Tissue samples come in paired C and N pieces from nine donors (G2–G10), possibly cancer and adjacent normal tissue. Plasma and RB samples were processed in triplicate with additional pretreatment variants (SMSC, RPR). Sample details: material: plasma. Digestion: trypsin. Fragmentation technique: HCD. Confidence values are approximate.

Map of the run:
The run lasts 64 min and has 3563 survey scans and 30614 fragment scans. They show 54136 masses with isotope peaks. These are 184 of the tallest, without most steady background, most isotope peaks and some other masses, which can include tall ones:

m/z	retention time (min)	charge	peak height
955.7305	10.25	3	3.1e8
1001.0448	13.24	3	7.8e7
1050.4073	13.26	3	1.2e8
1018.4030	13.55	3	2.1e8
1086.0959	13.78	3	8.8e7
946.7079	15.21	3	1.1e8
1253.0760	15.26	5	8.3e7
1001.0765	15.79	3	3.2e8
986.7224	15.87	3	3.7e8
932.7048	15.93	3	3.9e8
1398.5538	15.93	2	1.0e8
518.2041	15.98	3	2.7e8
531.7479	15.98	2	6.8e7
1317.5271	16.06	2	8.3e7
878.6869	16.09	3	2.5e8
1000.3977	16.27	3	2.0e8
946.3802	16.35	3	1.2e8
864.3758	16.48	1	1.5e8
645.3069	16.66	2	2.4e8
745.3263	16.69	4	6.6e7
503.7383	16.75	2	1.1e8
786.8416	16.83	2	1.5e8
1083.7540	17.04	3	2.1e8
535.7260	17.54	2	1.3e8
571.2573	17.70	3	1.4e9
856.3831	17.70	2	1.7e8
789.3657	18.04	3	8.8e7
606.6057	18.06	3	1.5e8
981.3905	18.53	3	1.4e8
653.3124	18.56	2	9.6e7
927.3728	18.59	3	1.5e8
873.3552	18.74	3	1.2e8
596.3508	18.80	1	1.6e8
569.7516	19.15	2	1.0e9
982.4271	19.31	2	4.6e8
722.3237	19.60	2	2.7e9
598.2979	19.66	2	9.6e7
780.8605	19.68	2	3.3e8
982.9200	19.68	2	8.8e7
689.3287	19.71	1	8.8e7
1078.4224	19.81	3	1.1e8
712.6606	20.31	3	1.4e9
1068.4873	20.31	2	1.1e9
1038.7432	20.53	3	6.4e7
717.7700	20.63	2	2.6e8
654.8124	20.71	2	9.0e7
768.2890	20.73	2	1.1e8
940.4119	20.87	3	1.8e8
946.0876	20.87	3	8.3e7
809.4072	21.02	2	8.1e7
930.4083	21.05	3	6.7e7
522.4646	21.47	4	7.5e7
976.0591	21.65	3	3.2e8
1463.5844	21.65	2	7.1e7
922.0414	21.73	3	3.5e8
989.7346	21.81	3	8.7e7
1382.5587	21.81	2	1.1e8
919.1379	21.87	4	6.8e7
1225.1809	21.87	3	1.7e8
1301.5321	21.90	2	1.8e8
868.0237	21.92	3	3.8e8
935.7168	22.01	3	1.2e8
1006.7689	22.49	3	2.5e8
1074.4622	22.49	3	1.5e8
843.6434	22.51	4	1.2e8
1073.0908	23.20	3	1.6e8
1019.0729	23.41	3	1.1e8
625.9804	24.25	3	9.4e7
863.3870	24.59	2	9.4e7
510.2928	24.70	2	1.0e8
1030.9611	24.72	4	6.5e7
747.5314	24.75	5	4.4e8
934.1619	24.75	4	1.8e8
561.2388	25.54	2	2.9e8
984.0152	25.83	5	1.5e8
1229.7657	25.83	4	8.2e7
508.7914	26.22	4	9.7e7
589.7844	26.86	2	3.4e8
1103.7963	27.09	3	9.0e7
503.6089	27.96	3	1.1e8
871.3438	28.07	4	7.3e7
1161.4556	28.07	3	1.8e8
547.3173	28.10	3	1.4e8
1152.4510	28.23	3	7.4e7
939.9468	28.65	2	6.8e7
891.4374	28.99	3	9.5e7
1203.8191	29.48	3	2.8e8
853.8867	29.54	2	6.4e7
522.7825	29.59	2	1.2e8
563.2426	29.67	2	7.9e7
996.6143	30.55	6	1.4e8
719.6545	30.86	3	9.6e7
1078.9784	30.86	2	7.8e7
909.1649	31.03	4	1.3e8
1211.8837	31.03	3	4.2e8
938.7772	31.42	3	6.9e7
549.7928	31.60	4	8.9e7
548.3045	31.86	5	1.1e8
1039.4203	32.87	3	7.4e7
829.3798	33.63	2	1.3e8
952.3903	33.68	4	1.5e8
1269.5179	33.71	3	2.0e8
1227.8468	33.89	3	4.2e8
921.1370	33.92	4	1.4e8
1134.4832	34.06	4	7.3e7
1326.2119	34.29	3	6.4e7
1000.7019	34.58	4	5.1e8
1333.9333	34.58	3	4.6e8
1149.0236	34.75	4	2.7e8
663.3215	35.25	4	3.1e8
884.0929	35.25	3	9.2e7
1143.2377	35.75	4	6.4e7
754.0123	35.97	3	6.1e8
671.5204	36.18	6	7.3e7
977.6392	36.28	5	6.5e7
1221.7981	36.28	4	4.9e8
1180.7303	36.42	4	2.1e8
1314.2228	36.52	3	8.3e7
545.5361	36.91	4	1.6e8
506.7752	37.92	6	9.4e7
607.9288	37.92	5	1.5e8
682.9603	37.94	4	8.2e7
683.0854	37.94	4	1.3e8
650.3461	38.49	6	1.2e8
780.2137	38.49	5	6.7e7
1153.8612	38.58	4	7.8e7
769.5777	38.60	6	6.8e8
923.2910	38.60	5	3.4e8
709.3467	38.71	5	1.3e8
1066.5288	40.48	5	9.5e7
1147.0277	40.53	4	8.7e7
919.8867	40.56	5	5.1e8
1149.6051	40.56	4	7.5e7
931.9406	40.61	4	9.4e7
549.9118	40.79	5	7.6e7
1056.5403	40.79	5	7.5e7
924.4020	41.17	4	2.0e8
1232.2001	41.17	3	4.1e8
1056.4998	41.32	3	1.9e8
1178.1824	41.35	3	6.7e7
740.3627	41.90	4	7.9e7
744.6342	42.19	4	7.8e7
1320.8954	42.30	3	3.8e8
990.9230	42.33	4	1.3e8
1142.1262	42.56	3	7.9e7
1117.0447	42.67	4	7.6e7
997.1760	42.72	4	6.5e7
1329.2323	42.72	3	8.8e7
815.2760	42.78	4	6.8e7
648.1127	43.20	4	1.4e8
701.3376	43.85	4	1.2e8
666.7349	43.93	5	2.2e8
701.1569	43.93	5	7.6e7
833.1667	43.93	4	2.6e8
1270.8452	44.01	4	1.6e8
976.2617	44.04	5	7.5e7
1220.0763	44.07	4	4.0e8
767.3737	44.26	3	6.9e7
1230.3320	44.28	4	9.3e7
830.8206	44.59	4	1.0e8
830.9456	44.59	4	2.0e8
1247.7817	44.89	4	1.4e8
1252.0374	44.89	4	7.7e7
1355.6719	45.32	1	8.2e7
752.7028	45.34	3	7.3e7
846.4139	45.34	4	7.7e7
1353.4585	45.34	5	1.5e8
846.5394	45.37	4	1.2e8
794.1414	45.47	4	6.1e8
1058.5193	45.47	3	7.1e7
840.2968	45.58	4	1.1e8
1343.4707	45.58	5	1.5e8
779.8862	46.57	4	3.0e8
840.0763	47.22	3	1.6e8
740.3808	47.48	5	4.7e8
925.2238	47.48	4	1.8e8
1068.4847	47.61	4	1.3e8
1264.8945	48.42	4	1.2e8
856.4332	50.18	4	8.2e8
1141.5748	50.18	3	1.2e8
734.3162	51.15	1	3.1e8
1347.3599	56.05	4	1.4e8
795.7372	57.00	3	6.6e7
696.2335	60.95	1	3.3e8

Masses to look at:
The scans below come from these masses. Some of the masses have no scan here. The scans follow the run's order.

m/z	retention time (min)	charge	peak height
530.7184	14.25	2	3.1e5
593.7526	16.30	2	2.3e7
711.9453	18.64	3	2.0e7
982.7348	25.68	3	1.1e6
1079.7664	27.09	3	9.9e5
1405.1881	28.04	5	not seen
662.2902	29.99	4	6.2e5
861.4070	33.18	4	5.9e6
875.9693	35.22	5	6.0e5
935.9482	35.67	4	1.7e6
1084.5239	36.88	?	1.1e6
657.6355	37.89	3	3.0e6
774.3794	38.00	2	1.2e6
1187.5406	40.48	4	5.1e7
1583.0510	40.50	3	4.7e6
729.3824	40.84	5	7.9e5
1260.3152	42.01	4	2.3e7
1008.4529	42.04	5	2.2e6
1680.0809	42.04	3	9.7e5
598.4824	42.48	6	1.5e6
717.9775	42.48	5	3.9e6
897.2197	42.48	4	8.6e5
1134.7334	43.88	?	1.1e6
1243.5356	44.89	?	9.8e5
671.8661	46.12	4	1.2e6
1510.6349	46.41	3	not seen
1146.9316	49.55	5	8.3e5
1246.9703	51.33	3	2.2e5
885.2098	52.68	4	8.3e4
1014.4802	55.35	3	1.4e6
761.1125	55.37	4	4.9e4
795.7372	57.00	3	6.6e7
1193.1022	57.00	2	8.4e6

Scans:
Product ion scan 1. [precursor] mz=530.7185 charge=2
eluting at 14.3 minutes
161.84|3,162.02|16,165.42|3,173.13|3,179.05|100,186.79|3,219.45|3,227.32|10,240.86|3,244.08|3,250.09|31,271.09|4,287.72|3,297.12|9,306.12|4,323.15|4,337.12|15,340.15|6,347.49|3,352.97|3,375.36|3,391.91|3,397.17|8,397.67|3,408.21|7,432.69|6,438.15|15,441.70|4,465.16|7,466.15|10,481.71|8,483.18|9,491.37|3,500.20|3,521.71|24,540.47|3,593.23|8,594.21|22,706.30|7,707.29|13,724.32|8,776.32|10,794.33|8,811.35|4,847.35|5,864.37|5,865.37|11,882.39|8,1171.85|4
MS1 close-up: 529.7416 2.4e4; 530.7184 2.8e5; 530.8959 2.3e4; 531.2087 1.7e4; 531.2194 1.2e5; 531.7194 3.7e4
Proposed peptide: QC[+57.0215]GHQISAC[+57.0215]
Confidence: 95%
Not ruled out: none found
Fragment matches: y1+ (179.05), y2+ (250.09), y3+ (337.12), b4+ (483.18), b5++ (306.12), b6+ (724.32), b7+ (811.35), b8+ (882.39), b8++ (441.70), b2-H2O+ (271.09), b4-H2O+ (465.16), b4-NH3+ (466.15), b5-H2O+ (593.23), b5-NH3+ (594.21), b5-H2O++ (297.12), b6-H2O+ (706.30), b6-NH3+ (707.29), b7-NH3+ (794.33), b7-H2O++ (397.17), b8-H2O+ (864.37), b8-NH3+ (865.37), b8-H2O++ (432.69), precursor-H2O++ (521.71), GHQ internal (323.15)

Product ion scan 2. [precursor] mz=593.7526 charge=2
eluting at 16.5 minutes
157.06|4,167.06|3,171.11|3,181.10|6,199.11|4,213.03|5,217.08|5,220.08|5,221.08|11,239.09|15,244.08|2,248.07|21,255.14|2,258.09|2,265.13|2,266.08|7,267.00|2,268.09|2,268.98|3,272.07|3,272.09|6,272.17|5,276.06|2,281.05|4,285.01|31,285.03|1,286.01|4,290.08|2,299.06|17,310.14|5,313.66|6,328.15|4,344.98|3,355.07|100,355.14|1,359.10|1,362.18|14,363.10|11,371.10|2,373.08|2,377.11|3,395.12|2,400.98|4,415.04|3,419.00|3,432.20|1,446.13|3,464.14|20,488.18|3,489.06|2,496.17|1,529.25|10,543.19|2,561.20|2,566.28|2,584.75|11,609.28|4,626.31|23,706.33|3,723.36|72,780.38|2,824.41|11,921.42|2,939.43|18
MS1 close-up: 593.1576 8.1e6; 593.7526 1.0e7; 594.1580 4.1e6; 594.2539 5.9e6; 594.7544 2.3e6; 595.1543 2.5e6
Proposed peptide: SC[+57.0215]DTPPPC[+57.0215]PR
Confidence: 99%
Not ruled out: none found
Fragment matches: y2+ (272.17), y3+ (432.20), y4+ (529.25), y5+ (626.31), y5++ (313.66), y6+ (723.36), y6++ (362.18), y7+ (824.41), y8+ (939.43), b2+ (248.07), b3+ (363.10), b4+ (464.14), b5+ (561.20), y2-NH3+ (255.14), y5-NH3+ (609.28), y6-NH3+ (706.33), y8-H2O+ (921.42), b4-H2O+ (446.13), b5-H2O+ (543.19), a2+ (220.08), precursor-H2O++ (584.75), TP-CO internal (171.11), TP-H2O internal (181.10), TP internal (199.11), DT internal (217.08), PC[+57.0215] internal (258.09), C[+57.0215]D internal (276.06), PPC[+57.0215] internal (355.14), C[+57.0215]DT-H2O internal (359.10), C[+57.0215]DT internal (377.11)

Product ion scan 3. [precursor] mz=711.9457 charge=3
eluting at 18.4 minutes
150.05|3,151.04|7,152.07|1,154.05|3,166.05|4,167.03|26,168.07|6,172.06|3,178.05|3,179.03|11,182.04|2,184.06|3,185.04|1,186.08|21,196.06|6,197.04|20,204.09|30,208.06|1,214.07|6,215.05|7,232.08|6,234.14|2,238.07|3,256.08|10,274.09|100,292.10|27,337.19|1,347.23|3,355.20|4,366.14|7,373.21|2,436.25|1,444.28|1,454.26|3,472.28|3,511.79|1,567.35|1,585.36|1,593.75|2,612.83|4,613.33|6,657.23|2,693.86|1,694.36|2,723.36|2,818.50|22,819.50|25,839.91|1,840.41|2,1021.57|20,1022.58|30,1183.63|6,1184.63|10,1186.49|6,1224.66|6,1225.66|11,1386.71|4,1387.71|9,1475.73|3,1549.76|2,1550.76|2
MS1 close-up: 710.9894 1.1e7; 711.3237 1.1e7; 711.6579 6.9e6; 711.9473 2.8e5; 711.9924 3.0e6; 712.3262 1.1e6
Proposed peptide: unknown

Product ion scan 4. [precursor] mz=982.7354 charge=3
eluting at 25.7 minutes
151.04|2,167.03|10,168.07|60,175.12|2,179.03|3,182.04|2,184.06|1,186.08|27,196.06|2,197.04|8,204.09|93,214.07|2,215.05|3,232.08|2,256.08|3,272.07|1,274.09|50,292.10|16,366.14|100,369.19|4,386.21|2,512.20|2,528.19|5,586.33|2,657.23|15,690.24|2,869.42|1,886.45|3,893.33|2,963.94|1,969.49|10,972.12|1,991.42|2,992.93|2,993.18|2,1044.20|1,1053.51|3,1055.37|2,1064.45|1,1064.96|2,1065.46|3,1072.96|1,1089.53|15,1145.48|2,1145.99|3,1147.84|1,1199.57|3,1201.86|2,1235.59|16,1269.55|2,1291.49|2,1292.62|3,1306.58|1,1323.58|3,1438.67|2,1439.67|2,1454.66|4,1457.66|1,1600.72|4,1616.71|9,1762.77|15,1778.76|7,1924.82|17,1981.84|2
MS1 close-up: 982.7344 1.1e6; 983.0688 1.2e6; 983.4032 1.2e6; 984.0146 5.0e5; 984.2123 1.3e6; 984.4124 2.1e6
Proposed peptide: N[+2059.7349]WSLPNR
Confidence: 90%
Not ruled out: none found
Fragment matches: y1+ (175.12), y3+ (386.21), y5+ (586.33), y3-NH3+ (369.19), HexNAc-2H2O (168.07), HexNAc-H2O (186.08), HexNAc (204.09), NeuAc-H2O (274.09), NeuAc (292.10), HexHexNAc (366.14), HexHexNAcFuc (512.20), Hex2HexNAc (528.19), HexHexNAcNeuAc (657.23), Y0+ (886.45), Y1+ (1089.53), Y1+Fuc+ (1235.59), Y2+ (1292.62), Y2+Fuc+ (1438.67), Y3+ (1454.66), Y4+ (1616.71), Y5+ (1778.76), Y2+Fuc+ 13C (1439.67)

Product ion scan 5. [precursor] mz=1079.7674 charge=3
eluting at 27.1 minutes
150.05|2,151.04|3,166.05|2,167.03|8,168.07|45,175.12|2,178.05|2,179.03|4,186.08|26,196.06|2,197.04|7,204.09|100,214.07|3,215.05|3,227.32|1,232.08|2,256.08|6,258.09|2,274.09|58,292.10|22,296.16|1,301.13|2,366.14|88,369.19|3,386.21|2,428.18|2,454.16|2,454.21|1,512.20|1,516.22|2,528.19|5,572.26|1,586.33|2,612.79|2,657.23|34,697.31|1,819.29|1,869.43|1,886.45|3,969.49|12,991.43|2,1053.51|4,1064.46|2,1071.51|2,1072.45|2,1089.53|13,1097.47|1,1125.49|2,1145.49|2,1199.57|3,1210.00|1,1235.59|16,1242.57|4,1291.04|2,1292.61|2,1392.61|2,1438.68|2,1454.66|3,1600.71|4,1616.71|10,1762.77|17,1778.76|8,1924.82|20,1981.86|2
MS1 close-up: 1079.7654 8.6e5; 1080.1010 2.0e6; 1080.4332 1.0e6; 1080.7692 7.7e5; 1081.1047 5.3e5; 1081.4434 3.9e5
Proposed peptide: N[+2350.8304]WSLPNR
Confidence: 90%
Not ruled out: none found
Fragment matches: y1+ (175.12), y3+ (386.21), y5+ (586.33), b2+ (301.13), y3-NH3+ (369.19), HexNAc-2H2O (168.07), HexNAc-H2O (186.08), HexNAc (204.09), NeuAc-H2O (274.09), NeuAc (292.10), Y0+++ (296.16), HexHexNAc (366.14), HexHexNAcFuc (512.20), Hex2HexNAc (528.19), HexHexNAcNeuAc (657.23), Y0+ (886.45), Y1+ (1089.53), Y1+Fuc+ (1235.59), Y2+ (1292.61), Y2+Fuc+ (1438.68), Y3+ (1454.66), Y4+ (1616.71), Y5+ (1778.76)

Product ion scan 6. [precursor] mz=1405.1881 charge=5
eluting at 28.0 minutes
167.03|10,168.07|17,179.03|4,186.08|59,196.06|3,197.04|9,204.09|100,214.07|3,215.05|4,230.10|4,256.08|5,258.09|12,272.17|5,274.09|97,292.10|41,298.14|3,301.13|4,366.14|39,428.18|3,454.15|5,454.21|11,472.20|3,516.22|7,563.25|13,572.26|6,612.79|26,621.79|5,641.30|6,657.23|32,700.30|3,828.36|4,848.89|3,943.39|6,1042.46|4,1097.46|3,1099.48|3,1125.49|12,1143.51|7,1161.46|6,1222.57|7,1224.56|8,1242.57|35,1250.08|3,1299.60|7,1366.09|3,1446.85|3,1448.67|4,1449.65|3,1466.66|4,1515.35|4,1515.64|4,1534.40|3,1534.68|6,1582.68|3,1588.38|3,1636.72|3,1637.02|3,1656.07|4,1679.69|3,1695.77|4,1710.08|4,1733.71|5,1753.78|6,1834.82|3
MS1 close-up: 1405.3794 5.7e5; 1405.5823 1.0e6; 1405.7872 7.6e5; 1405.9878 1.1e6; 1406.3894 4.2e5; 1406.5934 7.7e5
Proposed peptide: no peptide assigned

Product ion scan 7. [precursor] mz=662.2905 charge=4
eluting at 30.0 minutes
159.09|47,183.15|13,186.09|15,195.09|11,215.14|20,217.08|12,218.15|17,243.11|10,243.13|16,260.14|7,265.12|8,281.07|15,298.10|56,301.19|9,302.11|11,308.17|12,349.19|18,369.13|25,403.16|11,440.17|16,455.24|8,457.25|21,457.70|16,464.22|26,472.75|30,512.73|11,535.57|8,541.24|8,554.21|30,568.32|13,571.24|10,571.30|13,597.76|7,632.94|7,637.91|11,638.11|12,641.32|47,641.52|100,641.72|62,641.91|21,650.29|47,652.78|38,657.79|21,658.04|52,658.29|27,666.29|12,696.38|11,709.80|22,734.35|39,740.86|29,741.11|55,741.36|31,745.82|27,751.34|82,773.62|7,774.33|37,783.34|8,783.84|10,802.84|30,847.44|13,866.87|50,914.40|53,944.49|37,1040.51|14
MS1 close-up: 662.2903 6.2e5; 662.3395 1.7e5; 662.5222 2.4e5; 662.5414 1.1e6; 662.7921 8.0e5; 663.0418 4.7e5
Proposed peptide: C[+57.0215]HAANPNGRYYWGGQYTWDMAK
Confidence: 99%
Not ruled out: none found
Fragment matches: y2+ (218.15), y3+ (349.19), y4+ (464.22), y5+ (650.29), y6+ (751.34), y7+ (914.40), y7++ (457.70), b2+ (298.10), b3+ (369.13), b4+ (440.17), b5+ (554.21), b11++ (652.78), b12++ (745.82), b13++ (774.33), b14++ (802.84), b14+++ (535.57), b15++ (866.87), b17+++ (666.29), y8-H2O++ (512.73), y9-H2O++ (541.24), precursor-H2O++++ (657.79), precursor-NH3++++ (658.04), AN internal (186.09), GGQ internal (243.11), YT internal (265.12), WD internal (302.11), TWD internal (403.16), Imm-W (159.09), precursor-NH3++++ 13C (658.29)
Further peaks fit a co-eluting peptide: GHLFLQTDQPIYNPGQR (3+, m/z 662.01): b2+ (195.09), b3+ (308.17), b4+ (455.24), y4+ (457.25), b5+ (568.32), b6+ (696.38), y6+ (734.35), y7+ (847.44), y8+ (944.49), b9+ (1040.51)

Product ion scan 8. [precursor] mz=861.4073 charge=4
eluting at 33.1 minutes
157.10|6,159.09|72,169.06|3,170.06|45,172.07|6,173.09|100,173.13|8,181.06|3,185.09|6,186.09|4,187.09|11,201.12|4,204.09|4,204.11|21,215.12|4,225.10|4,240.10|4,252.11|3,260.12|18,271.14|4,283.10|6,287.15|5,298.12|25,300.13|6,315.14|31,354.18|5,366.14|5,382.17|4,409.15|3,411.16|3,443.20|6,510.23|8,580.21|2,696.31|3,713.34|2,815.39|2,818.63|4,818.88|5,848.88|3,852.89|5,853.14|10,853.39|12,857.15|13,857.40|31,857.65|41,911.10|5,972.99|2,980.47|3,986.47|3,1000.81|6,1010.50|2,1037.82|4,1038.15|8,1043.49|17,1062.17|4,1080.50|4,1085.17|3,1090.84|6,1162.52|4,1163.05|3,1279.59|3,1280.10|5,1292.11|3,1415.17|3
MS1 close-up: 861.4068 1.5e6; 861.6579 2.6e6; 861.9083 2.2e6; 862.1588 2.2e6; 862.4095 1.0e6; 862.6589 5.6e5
Proposed peptide: WQQGNVFSC[+57.0215]SVMHEALHNHYTQKSLSLSPG
Confidence: 60%
Not ruled out: none found
Fragment matches: y2+ (173.09), y3+ (260.12), y23++ (1292.11), y25++ (1415.17), y27+++ (1000.81), y28+++ (1043.49), b2+ (315.14), b3+ (443.20), b6+ (713.34), b28+++ (1090.84), b2-NH3+ (298.12), b6-NH3+ (696.31), a2+ (287.15), precursor-NH3++++ (857.15), SP-CO internal (157.10), GN internal (172.07), SL-CO internal (173.13), SP internal (185.09), QG internal (186.09), SL internal (201.12), HN internal (252.11), GNV internal (271.14), QGN internal (300.13), Imm-W (159.09), precursor-NH3++++ 13C (857.40), precursor-NH3++++ 13C2 (857.65)

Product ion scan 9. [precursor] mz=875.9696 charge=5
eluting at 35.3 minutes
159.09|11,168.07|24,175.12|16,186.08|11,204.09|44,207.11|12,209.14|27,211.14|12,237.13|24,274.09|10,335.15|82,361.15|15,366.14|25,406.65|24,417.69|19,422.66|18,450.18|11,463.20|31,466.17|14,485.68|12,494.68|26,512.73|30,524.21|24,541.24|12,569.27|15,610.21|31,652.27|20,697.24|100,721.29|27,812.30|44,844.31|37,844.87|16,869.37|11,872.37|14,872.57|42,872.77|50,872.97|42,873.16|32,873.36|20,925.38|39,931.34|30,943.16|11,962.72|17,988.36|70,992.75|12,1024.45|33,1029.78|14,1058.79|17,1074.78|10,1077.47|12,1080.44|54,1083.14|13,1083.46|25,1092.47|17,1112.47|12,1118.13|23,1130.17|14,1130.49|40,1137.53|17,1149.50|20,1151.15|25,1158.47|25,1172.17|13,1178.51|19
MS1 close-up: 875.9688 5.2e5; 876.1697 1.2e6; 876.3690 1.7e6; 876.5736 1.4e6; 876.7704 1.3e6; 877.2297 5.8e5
Proposed peptide: HVDGDQC[+57.0215]LVLP[+15.9949]LEHPC[+57.0215]ASLC[+57.0215]C[+57.0215]GHGTC[+57.0215]IDGIGSFSC[+57.0215]DC[+57.0215]R
Confidence: 15%
Not ruled out: HVDGDQC[+57.0215]LVLPLEHP[+15.9949]C[+57.0215]ASLC[+57.0215]C[+57.0215]GHGTC[+57.0215]IDGIGSFSC[+57.0215]DC[+57.0215]R (15%)
Fragment matches (top candidate): y1+ (175.12), y2+ (335.15), y3+ (450.18), y4+ (610.21), y5+ (697.24), y6+ (844.31), y6++ (422.66), y7+ (931.34), y7++ (466.17), y8+ (988.36), y8++ (494.68), y10+ (1158.47), y28+++ (1080.44), y29+++ (1118.13), y30+++ (1151.15), b2+ (237.13), b5+ (524.21), b6+ (652.27), b7+ (812.30), b7++ (406.65), b8+ (925.38), b8++ (463.20), b9+ (1024.45), b9++ (512.73), b10+ (1137.53), b10++ (569.27), b29+++ (1092.47), b30+++ (1130.17), y8-H2O++ (485.68), a2+ (209.14), precursor-H2O^5 (872.37), precursor-NH3^5 (872.57), precursor-NH3^5 13C (872.77), precursor-NH3^5 13C2 (872.97), precursor-NH3^5 13C3 (873.16)

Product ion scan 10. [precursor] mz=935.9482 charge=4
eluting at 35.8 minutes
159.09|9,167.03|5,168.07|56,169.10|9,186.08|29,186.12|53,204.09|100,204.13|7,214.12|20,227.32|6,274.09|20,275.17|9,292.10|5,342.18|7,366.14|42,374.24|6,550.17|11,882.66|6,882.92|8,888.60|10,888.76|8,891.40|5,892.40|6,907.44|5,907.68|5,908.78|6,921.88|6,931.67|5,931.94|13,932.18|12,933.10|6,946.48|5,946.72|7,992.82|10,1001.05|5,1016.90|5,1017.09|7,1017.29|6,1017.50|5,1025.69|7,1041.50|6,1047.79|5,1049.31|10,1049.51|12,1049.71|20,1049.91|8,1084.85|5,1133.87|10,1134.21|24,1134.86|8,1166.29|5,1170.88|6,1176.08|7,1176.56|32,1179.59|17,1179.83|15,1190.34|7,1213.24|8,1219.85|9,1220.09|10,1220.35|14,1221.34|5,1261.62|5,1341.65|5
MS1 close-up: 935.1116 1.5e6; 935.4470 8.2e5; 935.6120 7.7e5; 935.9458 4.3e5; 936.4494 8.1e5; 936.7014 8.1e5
Proposed peptide: NVQFNYPH[+57.0215]TSVTDVTQNNFHNYFGGSEIVVAGK
Confidence: 25%
Not ruled out: none found
Fragment matches: y2+ (204.13), y3+ (275.17), y4+ (374.24), y19++ (1041.50), y29+++ (1084.85), y30+++ (1133.87), y31+++ (1176.56), y32++++ (907.44), b2+ (214.12), b3+ (342.18), a2+ (186.12), y32++++ 13C (907.68), y30+++ 13C (1134.21)

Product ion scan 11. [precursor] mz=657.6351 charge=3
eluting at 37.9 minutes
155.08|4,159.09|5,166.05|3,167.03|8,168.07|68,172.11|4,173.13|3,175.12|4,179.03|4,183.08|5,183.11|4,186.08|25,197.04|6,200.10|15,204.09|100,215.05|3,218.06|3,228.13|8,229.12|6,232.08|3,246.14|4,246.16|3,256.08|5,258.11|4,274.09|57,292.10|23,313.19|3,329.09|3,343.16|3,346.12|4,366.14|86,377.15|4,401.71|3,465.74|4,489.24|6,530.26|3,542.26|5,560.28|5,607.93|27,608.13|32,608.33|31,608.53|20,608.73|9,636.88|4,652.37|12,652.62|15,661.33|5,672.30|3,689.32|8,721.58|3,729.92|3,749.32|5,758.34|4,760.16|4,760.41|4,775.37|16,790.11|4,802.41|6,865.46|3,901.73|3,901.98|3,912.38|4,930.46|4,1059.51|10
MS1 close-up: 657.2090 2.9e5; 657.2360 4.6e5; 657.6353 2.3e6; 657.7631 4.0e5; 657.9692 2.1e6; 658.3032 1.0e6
Proposed peptide: AQLNDFLQEYGTQGC[+57.0215]QV
Confidence: 90%
Not ruled out: none found
Fragment matches: y2+ (246.14), y7+ (749.32), y8+ (912.38), b2+ (200.10), b3+ (313.19), b5+ (542.26), b6+ (689.32), b7+ (802.41), b8+ (930.46), b9+ (1059.51), y2-H2O+ (228.13), y2-NH3+ (229.12), b2-NH3+ (183.08), b6-NH3+ (672.30), a2+ (172.11), a6+ (661.33)

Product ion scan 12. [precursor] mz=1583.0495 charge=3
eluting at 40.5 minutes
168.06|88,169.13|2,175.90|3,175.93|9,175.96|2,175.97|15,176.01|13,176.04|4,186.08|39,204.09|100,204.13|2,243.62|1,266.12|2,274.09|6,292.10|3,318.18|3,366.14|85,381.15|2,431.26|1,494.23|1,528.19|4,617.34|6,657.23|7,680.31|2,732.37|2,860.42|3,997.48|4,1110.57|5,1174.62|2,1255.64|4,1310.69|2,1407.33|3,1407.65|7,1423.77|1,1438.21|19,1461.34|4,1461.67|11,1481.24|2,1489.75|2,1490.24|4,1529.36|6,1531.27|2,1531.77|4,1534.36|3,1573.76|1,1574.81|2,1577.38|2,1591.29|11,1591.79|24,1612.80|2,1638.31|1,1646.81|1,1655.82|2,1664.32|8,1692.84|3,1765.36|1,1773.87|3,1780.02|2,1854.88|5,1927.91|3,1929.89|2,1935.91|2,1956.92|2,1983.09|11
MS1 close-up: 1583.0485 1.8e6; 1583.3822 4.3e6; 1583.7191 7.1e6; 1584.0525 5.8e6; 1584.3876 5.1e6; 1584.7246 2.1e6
Proposed peptide: EEQYN[+1768.6395]STYRVVSVLTVLHQDWLNGK
Confidence: 90%
Not ruled out: none found
Fragment matches: y2+ (204.13), y3+ (318.18), y4+ (431.26), y5+ (617.34), y6+ (732.37), y7+ (860.42), y8+ (997.48), y9+ (1110.57), y11+ (1310.69), y12+ (1423.77), HexNAc-2H2O (168.06), HexNAc-H2O (186.08), HexNAc (204.09), HexHexNAc (366.14), Hex2HexNAc (528.19), Y0++ (1489.75), Y1++ (1591.29), Y1+Fuc++ (1664.32), Y2++ (1692.84), Y3++ (1773.87), Y4++ (1854.88), Y5++ (1935.91), HQ internal (266.12), HQD internal (381.15), LHQD internal (494.23), Y0++ 13C (1490.24), Y1++ 13C (1591.79)

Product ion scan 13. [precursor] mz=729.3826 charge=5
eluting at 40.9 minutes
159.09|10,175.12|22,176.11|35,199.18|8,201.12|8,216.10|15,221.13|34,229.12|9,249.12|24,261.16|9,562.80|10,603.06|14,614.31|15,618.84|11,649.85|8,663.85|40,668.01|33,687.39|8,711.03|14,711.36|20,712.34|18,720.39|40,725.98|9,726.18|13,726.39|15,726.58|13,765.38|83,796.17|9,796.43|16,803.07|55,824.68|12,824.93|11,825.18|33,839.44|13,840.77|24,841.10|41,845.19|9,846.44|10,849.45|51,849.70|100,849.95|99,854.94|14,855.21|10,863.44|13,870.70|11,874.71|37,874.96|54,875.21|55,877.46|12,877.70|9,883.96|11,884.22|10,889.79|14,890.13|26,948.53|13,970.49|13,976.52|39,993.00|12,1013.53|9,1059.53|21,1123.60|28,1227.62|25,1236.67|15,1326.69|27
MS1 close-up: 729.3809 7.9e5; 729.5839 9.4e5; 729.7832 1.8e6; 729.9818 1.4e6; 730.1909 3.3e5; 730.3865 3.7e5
Proposed peptide: FTVDRPFLFLIYEHRTSC[+57.0215]LLFMGRVANPSR
Confidence: 90%
Not ruled out: none found
Fragment matches: y1+ (175.12), y15++ (854.94), y17+++ (668.01), y18+++ (711.03), y19+++ (765.38), y20+++ (803.07), y21+++ (840.77), y22+++ (889.79), b2+ (249.12), b7+ (863.44), b8+ (976.52), b9+ (1123.60), b10+ (1236.67), b10++ (618.84), y8-NH3+ (839.44), y9-NH3+ (970.49), y17-NH3++ (993.00), a2+ (221.13), a8+ (948.53), precursor-NH3^5 (725.98), y18+++ 13C (711.36), precursor-NH3^5 13C (726.18), y21+++ 13C (841.10), y22+++ 13C (890.13)

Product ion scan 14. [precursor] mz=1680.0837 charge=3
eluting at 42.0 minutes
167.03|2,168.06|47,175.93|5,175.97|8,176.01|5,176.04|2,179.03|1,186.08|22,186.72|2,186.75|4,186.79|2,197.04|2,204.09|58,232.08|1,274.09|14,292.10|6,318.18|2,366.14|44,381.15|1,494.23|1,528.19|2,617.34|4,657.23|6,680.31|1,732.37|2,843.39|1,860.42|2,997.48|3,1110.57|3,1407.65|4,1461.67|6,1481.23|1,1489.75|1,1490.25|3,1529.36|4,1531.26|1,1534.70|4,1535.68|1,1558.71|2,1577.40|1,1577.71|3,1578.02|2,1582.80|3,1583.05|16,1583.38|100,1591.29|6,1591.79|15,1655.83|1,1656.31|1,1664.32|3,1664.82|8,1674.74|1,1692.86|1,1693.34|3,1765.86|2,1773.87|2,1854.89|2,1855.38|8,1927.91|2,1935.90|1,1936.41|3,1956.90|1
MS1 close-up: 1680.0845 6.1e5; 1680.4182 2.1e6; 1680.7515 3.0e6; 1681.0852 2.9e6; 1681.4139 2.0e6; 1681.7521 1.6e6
Proposed peptide: EEQYN[+2059.7349]STYRVVSVLTVLHQDWLNGK
Confidence: 90%
Not ruled out: none found
Fragment matches: y3+ (318.18), y5+ (617.34), y6+ (732.37), y7+ (860.42), y8+ (997.48), y9+ (1110.57), y7-NH3+ (843.39), HexNAc-2H2O (168.06), HexNAc-H2O (186.08), HexNAc (204.09), NeuAc-H2O (274.09), NeuAc (292.10), HexHexNAc (366.14), Hex2HexNAc (528.19), HexHexNAcNeuAc (657.23), Y0++ (1489.75), Y1++ (1591.29), Y1+Fuc++ (1664.32), Y2+Fuc++ (1765.86), Y3++ (1773.87), Y4++ (1854.89), Y5++ (1935.90), HQD internal (381.15), LHQD internal (494.23), Y0++ 13C (1490.25), Y1++ 13C (1591.79), Y1+Fuc++ 13C (1664.82), Y4++ 13C (1855.38), Y5++ 13C (1936.41)

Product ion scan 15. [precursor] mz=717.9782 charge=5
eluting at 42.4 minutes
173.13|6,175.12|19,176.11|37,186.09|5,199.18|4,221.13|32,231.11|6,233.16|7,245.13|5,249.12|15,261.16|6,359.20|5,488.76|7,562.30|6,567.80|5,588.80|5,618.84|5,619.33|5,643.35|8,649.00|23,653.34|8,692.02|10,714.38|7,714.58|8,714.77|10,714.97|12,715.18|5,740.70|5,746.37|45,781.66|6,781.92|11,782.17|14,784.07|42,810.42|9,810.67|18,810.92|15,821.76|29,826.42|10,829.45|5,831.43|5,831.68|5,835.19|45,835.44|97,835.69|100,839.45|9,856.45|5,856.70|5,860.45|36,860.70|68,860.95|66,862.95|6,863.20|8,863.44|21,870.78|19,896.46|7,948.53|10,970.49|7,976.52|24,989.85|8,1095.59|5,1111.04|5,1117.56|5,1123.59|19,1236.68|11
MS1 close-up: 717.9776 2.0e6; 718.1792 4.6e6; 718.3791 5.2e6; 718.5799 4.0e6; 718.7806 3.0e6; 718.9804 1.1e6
Compared with scan 13, the neutral mass is about 57.02 Da lighter. The peaks in common include scan 13's b2+, b7+, b8+, b9+, b10+, b10++ and y1+. Moved by the same mass, divided by the ion's charge: that scan's y15++ to 826.42, y17+++ to 649.00, y18+++ to 692.02, y19+++ to 746.37, y20+++ to 784.07.
Proposed peptide: FTVDRPFLFLIYEHRTSCLLFMGRVANPSR
Confidence: 90%
Not ruled out: none found
Fragment matches: y1+ (175.12), y3+ (359.20), y6+ (643.35), y10++ (567.80), y15++ (826.42), y17+++ (649.00), y18+++ (692.02), y19+++ (746.37), y20+++ (784.07), y21+++ (821.76), y22+++ (870.78), y25+++ (989.85), b2+ (249.12), b7+ (863.44), b8+ (976.52), b8++ (488.76), b9+ (1123.59), b9++ (562.30), b10+ (1236.68), b10++ (618.84), y8-NH3+ (839.45), y9-NH3+ (970.49), y10-NH3+ (1117.56), b2-H2O+ (231.11), a2+ (221.13), a7+ (835.44), a8+ (948.53), a9+ (1095.59), precursor-H2O^5 (714.38), precursor-H2O^5 13C (714.58), precursor-H2O^5 13C2 (714.77), precursor-H2O^5 13C3 (714.97)

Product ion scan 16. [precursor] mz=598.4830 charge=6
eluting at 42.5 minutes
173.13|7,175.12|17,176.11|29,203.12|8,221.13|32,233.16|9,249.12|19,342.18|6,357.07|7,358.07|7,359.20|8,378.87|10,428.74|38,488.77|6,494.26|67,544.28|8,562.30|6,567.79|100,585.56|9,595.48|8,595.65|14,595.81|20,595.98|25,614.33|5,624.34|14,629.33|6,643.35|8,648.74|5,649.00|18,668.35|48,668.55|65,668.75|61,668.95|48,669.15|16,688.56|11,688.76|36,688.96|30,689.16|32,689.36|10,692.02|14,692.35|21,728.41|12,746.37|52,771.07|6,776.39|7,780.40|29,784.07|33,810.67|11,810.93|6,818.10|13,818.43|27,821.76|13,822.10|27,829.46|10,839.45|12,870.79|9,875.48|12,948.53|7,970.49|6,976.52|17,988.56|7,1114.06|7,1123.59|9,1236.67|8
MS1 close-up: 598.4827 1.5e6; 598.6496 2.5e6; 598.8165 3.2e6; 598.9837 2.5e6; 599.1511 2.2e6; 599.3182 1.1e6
Same neutral mass as scan 15, in a different charge state and at about the same time. The peaks in common include that scan's y6+, y10++, y17+++, y18+++, y19+++, y20+++, y21+++ and y22+++.
Proposed peptide: FTVDRPFLFLIYEHRTSCLLFMGRVANPSR
Confidence: 98%
Not ruled out: none found
Fragment matches: y1+ (175.12), y3+ (359.20), y5+ (544.28), y6+ (643.35), y8++ (428.74), y9++ (494.26), y10++ (567.79), y10+++ (378.87), y11++ (624.34), y17+++ (649.00), y18+++ (692.02), y19+++ (746.37), y20+++ (784.07), y21+++ (821.76), y22+++ (870.79), b2+ (249.12), b8+ (976.52), b8++ (488.77), b9+ (1123.59), b9++ (562.30), b10+ (1236.67), b19+++ (780.40), b20+++ (818.10), y3-NH3+ (342.18), y8-NH3+ (839.45), y9-NH3+ (970.49), a2+ (221.13), a8+ (948.53), precursor-H2O^6 (595.48), precursor-NH3^6 (595.65), precursor-NH3^6 13C (595.81), precursor-NH3^6 13C2 (595.98), y18+++ 13C (692.35), b20+++ 13C (818.43), y21+++ 13C (822.10)

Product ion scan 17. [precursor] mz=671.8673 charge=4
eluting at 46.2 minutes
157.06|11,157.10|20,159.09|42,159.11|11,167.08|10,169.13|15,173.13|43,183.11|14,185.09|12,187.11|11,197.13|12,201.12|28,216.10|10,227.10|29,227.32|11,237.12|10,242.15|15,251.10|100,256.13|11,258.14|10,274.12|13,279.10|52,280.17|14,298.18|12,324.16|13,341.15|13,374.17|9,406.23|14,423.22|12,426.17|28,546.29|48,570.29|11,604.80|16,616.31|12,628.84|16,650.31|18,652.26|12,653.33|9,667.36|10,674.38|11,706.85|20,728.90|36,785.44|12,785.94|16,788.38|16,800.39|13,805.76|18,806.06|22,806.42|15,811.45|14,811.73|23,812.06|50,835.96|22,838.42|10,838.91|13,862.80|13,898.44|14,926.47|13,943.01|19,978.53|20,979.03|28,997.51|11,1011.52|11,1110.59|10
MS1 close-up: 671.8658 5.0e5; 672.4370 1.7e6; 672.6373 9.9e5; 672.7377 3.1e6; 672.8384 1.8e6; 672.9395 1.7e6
Proposed peptide: VGLSGMAIADVTLLSGFHALRADLEK
Confidence: 90%
Not ruled out: none found
Fragment matches: y11++ (628.84), y13++ (728.90), y14++ (785.44), y15++ (835.96), y17++ (943.01), y18++ (978.53), y23+++ (805.76), b2+ (157.10), b7+ (616.31), y2-H2O+ (258.14), precursor-H2O++++ (667.36), y14++ 13C (785.94), y18++ 13C (979.03)

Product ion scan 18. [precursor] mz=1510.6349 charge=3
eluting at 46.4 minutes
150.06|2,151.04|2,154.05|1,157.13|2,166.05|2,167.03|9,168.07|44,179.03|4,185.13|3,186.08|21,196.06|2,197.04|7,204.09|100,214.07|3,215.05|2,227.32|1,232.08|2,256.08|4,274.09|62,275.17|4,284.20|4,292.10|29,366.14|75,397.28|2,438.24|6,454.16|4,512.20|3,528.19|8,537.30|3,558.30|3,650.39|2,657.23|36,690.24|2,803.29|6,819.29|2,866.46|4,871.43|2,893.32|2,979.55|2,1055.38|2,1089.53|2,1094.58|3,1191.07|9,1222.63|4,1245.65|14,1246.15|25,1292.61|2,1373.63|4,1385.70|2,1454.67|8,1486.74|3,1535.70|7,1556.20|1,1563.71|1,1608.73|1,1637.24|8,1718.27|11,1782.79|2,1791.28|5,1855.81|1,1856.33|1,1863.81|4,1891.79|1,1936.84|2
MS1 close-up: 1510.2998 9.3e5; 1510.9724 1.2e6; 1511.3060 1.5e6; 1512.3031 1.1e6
Proposed peptide: SLTFN[+2350.8304]ETYQDISELVYGAK as its M+1 isotope
Confidence: 90%
Not ruled out: none found
Fragment matches: y3+ (275.17), y4+ (438.24), y5+ (537.30), y6+ (650.39), y8+ (866.46), y9+ (979.55), y10+ (1094.58), y11+ (1222.63), y12+ (1385.70), y13+ (1486.74), HexNAc-2H2O (168.07), HexNAc-H2O (186.08), HexNAc (204.09), NeuAc-H2O (274.09), NeuAc (292.10), HexHexNAc (366.14), HexHexNAcFuc (512.20), Hex2HexNAc (528.19), HexHexNAcNeuAc (657.23), Y0++ (1089.53), Y1++ (1191.07), Y2++ (1292.61), Y3++ (1373.63), Y4++ (1454.67), Y5++ (1535.70)

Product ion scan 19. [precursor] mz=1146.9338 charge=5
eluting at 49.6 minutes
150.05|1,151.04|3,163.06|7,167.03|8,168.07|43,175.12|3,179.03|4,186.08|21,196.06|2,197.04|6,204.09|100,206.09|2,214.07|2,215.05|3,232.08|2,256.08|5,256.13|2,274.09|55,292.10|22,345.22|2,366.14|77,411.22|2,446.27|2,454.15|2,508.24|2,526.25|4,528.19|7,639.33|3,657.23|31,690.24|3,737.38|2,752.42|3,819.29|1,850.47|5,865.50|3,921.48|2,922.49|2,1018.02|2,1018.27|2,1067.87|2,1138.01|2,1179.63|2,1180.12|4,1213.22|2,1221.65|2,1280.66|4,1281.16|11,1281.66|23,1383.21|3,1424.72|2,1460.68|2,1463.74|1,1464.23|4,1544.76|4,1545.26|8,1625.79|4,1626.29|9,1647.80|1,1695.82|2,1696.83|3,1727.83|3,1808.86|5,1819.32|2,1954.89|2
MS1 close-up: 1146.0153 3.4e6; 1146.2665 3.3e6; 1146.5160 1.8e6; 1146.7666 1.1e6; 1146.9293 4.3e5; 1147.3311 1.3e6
Proposed peptide: none found

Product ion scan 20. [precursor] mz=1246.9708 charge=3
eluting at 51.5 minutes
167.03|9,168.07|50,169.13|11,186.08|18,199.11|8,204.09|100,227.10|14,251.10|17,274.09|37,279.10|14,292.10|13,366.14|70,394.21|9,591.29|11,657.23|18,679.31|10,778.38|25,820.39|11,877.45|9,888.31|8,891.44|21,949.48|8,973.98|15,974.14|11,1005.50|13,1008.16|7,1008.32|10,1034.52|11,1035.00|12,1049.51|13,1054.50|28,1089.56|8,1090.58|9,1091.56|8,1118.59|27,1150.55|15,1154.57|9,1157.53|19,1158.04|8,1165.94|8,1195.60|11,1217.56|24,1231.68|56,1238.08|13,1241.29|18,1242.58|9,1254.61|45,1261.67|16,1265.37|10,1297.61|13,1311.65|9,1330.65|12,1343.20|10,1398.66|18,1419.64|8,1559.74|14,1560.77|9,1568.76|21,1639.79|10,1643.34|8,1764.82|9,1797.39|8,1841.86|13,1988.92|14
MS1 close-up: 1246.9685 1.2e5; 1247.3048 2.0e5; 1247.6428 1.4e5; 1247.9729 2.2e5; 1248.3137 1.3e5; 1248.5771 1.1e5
Proposed peptide: EQAVHNVVQLLPGVGTFYNLGTALYYATQNC[+57.0215]LGK
Confidence: 90%
Not ruled out: none found
Fragment matches: y5+ (591.29), y7+ (820.39), y8+ (891.44), y9+ (1054.50), y10+ (1217.56), y11+ (1330.65), y14+ (1559.74), y23++ (1254.61), b6+ (679.31), b7+ (778.38), b8+ (877.45), b9+ (1005.50), b10+ (1118.59), b11+ (1231.68), b20++ (1090.58), b24++ (1261.67), b25++ (1343.20), precursor-NH3+++ (1241.29)
Further peaks fit a co-eluting peptide: DYAGVFSDAGLTFTSSSGQQTAQR (2+, m/z 1247.58): b2+ (279.10), y12+ (1297.61), y13+ (1398.66), y15+ (1568.76), y18+ (1841.86), y19+ (1988.92)

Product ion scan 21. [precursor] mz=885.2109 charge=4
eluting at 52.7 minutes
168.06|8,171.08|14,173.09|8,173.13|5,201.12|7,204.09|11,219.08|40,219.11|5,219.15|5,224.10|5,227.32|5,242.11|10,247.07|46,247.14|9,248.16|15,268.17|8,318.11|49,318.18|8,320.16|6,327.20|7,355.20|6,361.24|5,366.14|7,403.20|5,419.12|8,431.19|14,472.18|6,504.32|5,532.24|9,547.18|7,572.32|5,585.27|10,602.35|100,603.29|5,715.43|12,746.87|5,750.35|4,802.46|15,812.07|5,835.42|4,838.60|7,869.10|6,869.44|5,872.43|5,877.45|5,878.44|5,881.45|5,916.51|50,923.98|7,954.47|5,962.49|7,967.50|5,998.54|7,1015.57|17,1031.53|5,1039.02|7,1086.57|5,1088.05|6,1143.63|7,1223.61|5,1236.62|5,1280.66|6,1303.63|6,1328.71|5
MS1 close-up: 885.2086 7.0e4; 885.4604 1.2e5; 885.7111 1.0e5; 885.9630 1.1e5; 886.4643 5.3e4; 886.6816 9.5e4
Proposed peptide: DM[+15.9949]ALTAFVLISLQEAKDIC[+57.0215]EEQVNSLPGSITK as its M+1 isotope
Confidence: 85%
Not ruled out: none found
Fragment matches: y2+ (248.16), y3+ (361.24), y6+ (602.35), y7+ (715.43), y8+ (802.46), y9+ (916.51), y10+ (1015.57), y11+ (1143.63), y11++ (572.32), y22++ (1223.61), y10-NH3+ (998.54), PGS-H2O internal (224.10), PGS internal (242.11), LPG internal (268.17), AFV internal (318.18), TAF internal (320.16), SLPG internal (355.20), C[+57.0215]EE internal (419.12), C[+57.0215]EEQ internal (547.18)

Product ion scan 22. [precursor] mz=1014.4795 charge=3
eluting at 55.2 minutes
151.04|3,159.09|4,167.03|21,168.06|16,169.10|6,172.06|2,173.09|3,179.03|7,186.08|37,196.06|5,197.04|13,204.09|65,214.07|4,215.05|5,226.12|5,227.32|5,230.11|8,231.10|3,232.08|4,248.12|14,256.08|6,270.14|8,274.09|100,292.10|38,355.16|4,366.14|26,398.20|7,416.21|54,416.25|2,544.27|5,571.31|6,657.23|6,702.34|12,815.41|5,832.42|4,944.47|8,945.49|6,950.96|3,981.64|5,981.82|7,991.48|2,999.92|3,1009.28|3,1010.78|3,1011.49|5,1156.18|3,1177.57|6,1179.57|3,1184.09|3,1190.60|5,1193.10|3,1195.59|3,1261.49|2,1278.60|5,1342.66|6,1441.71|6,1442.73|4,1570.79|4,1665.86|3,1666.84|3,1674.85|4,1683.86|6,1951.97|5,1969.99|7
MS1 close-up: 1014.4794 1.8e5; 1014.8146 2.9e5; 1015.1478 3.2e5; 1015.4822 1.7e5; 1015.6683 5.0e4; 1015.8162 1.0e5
Proposed peptide: AGTELVNFLSYFVELGTQPATQ + O-linked sugar of composition HexNAc1Hex1NeuAc1 (+656.228 Da) (site open)
Confidence: 90%
Not ruled out: none found
Fragment matches: y2+ (248.12), y4+ (416.21), y5+ (544.27), y7+ (702.34), y8+ (815.41), y9+ (944.47), y11+ (1190.60), b3+ (230.11), b6+ (571.31), b8+ (832.42), b9+ (945.49), b11+ (1195.59), b12+ (1342.66), b14+ (1570.79), b15+ (1683.86), b18+ (1969.99), y2-NH3+ (231.10), y4-H2O+ (398.20), b11-H2O+ (1177.57), b15-H2O+ (1665.86), b15-NH3+ (1666.84), b18-H2O+ (1951.97), HexNAc-2H2O (168.06), HexNAc-H2O (186.08), HexNAc (204.09), NeuAc-H2O (274.09), NeuAc (292.10), HexHexNAc (366.14), HexHexNAcNeuAc (657.23), Y0++ (1193.10), PA internal (169.10), AT internal (173.09), QP internal (226.12), PAT internal (270.14)

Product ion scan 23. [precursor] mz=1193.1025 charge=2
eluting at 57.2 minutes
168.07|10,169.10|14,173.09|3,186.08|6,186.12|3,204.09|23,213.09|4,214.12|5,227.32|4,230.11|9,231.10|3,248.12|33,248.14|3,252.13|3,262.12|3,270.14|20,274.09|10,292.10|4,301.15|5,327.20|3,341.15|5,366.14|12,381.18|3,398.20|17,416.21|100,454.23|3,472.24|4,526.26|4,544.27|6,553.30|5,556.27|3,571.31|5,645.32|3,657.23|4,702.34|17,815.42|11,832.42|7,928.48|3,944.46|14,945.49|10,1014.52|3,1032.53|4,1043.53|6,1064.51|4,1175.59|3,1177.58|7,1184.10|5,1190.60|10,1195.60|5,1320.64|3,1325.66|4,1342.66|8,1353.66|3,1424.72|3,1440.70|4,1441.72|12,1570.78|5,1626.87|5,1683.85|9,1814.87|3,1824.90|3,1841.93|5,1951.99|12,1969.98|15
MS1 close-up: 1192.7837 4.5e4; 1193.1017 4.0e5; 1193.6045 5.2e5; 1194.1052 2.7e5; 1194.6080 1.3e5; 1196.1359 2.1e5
Proposed peptide: AGTELVNFLSYFVELGTQPATQ
Confidence: 99%
Not ruled out: none found
Fragment matches: y2+ (248.12), y4+ (416.21), y5+ (544.27), y6+ (645.32), y7+ (702.34), y8+ (815.42), y9+ (944.46), y10+ (1043.53), y11+ (1190.60), y12+ (1353.66), y13+ (1440.70), y16+ (1814.87), b3+ (230.11), b5+ (472.24), b6+ (571.31), b8+ (832.42), b9+ (945.49), b10+ (1032.53), b11+ (1195.60), b12+ (1342.66), b13+ (1441.72), b14+ (1570.78), b15+ (1683.85), b17+ (1841.93), b18+ (1969.98), y2-NH3+ (231.10), y3-H2O+ (301.15), y4-H2O+ (398.20), y5-H2O+ (526.26), b4-H2O+ (341.15), b5-H2O+ (454.23), b6-H2O+ (553.30), b9-NH3+ (928.48), b10-H2O+ (1014.52), b11-H2O+ (1177.58), b13-NH3+ (1424.72), b17-NH3+ (1824.90), b18-H2O+ (1951.99), precursor-H2O++ (1184.10), PA internal (169.10), AT internal (173.09), VN-CO internal (186.12), VN internal (214.12), PAT-H2O internal (252.13), NF internal (262.12), PAT internal (270.14), LVN internal (327.20)

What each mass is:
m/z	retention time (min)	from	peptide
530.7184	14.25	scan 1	QC[+57.0215]GHQISAC[+57.0215]
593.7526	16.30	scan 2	SC[+57.0215]DTPPPC[+57.0215]PR
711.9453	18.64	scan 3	unknown
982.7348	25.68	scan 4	N[+2059.7349]WSLPNR
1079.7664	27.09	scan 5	N[+2350.8304]WSLPNR
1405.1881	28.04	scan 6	unknown
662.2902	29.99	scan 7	C[+57.0215]HAANPNGRYYWGGQYTWDMAK
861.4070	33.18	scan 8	WQQGNVFSC[+57.0215]SVMHEALHNHYTQKSLSLSPG (uncertain)
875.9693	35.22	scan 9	HVDGDQC[+57.0215]LVLP[+15.9949]LEHPC[+57.0215]ASLC[+57.0215]C[+57.0215]GHGTC[+57.0215]IDGIGSFSC[+57.0215]DC[+57.0215]R (only a guess)
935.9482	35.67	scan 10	NVQFNYPH[+57.0215]TSVTDVTQNNFHNYFGGSEIVVAGK (only a guess)
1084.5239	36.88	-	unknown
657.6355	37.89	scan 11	AQLNDFLQEYGTQGC[+57.0215]QV
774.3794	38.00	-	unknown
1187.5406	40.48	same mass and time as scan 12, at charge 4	EEQYN[+1768.6395]STYRVVSVLTVLHQDWLNGK
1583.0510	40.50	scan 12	EEQYN[+1768.6395]STYRVVSVLTVLHQDWLNGK
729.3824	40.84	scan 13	FTVDRPFLFLIYEHRTSC[+57.0215]LLFMGRVANPSR
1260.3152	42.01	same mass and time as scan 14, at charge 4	EEQYN[+2059.7349]STYRVVSVLTVLHQDWLNGK
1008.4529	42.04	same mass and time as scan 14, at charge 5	EEQYN[+2059.7349]STYRVVSVLTVLHQDWLNGK
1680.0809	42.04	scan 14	EEQYN[+2059.7349]STYRVVSVLTVLHQDWLNGK
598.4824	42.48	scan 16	FTVDRPFLFLIYEHRTSCLLFMGRVANPSR
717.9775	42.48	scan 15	FTVDRPFLFLIYEHRTSCLLFMGRVANPSR
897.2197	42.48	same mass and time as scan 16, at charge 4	FTVDRPFLFLIYEHRTSCLLFMGRVANPSR
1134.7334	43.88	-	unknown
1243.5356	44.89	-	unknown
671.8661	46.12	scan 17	VGLSGMAIADVTLLSGFHALRADLEK
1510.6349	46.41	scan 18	SLTFN[+2350.8304]ETYQDISELVYGAK as its M+1 isotope
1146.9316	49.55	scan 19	unknown
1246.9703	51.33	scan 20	EQAVHNVVQLLPGVGTFYNLGTALYYATQNC[+57.0215]LGK
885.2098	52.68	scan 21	DM[+15.9949]ALTAFVLISLQEAKDIC[+57.0215]EEQVNSLPGSITK as its M+1 isotope
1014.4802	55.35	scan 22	AGTELVNFLSYFVELGTQPATQ + O-linked sugar of composition HexNAc1Hex1NeuAc1 (+656.228 Da) (site open)
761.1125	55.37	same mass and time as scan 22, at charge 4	AGTELVNFLSYFVELGTQPATQ and O-linked sugar of composition HexNAc1Hex1NeuAc1 (+656.228 Da), position not fixed by the fragments
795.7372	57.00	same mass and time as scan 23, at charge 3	AGTELVNFLSYFVELGTQPATQ
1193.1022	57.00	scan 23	AGTELVNFLSYFVELGTQPATQ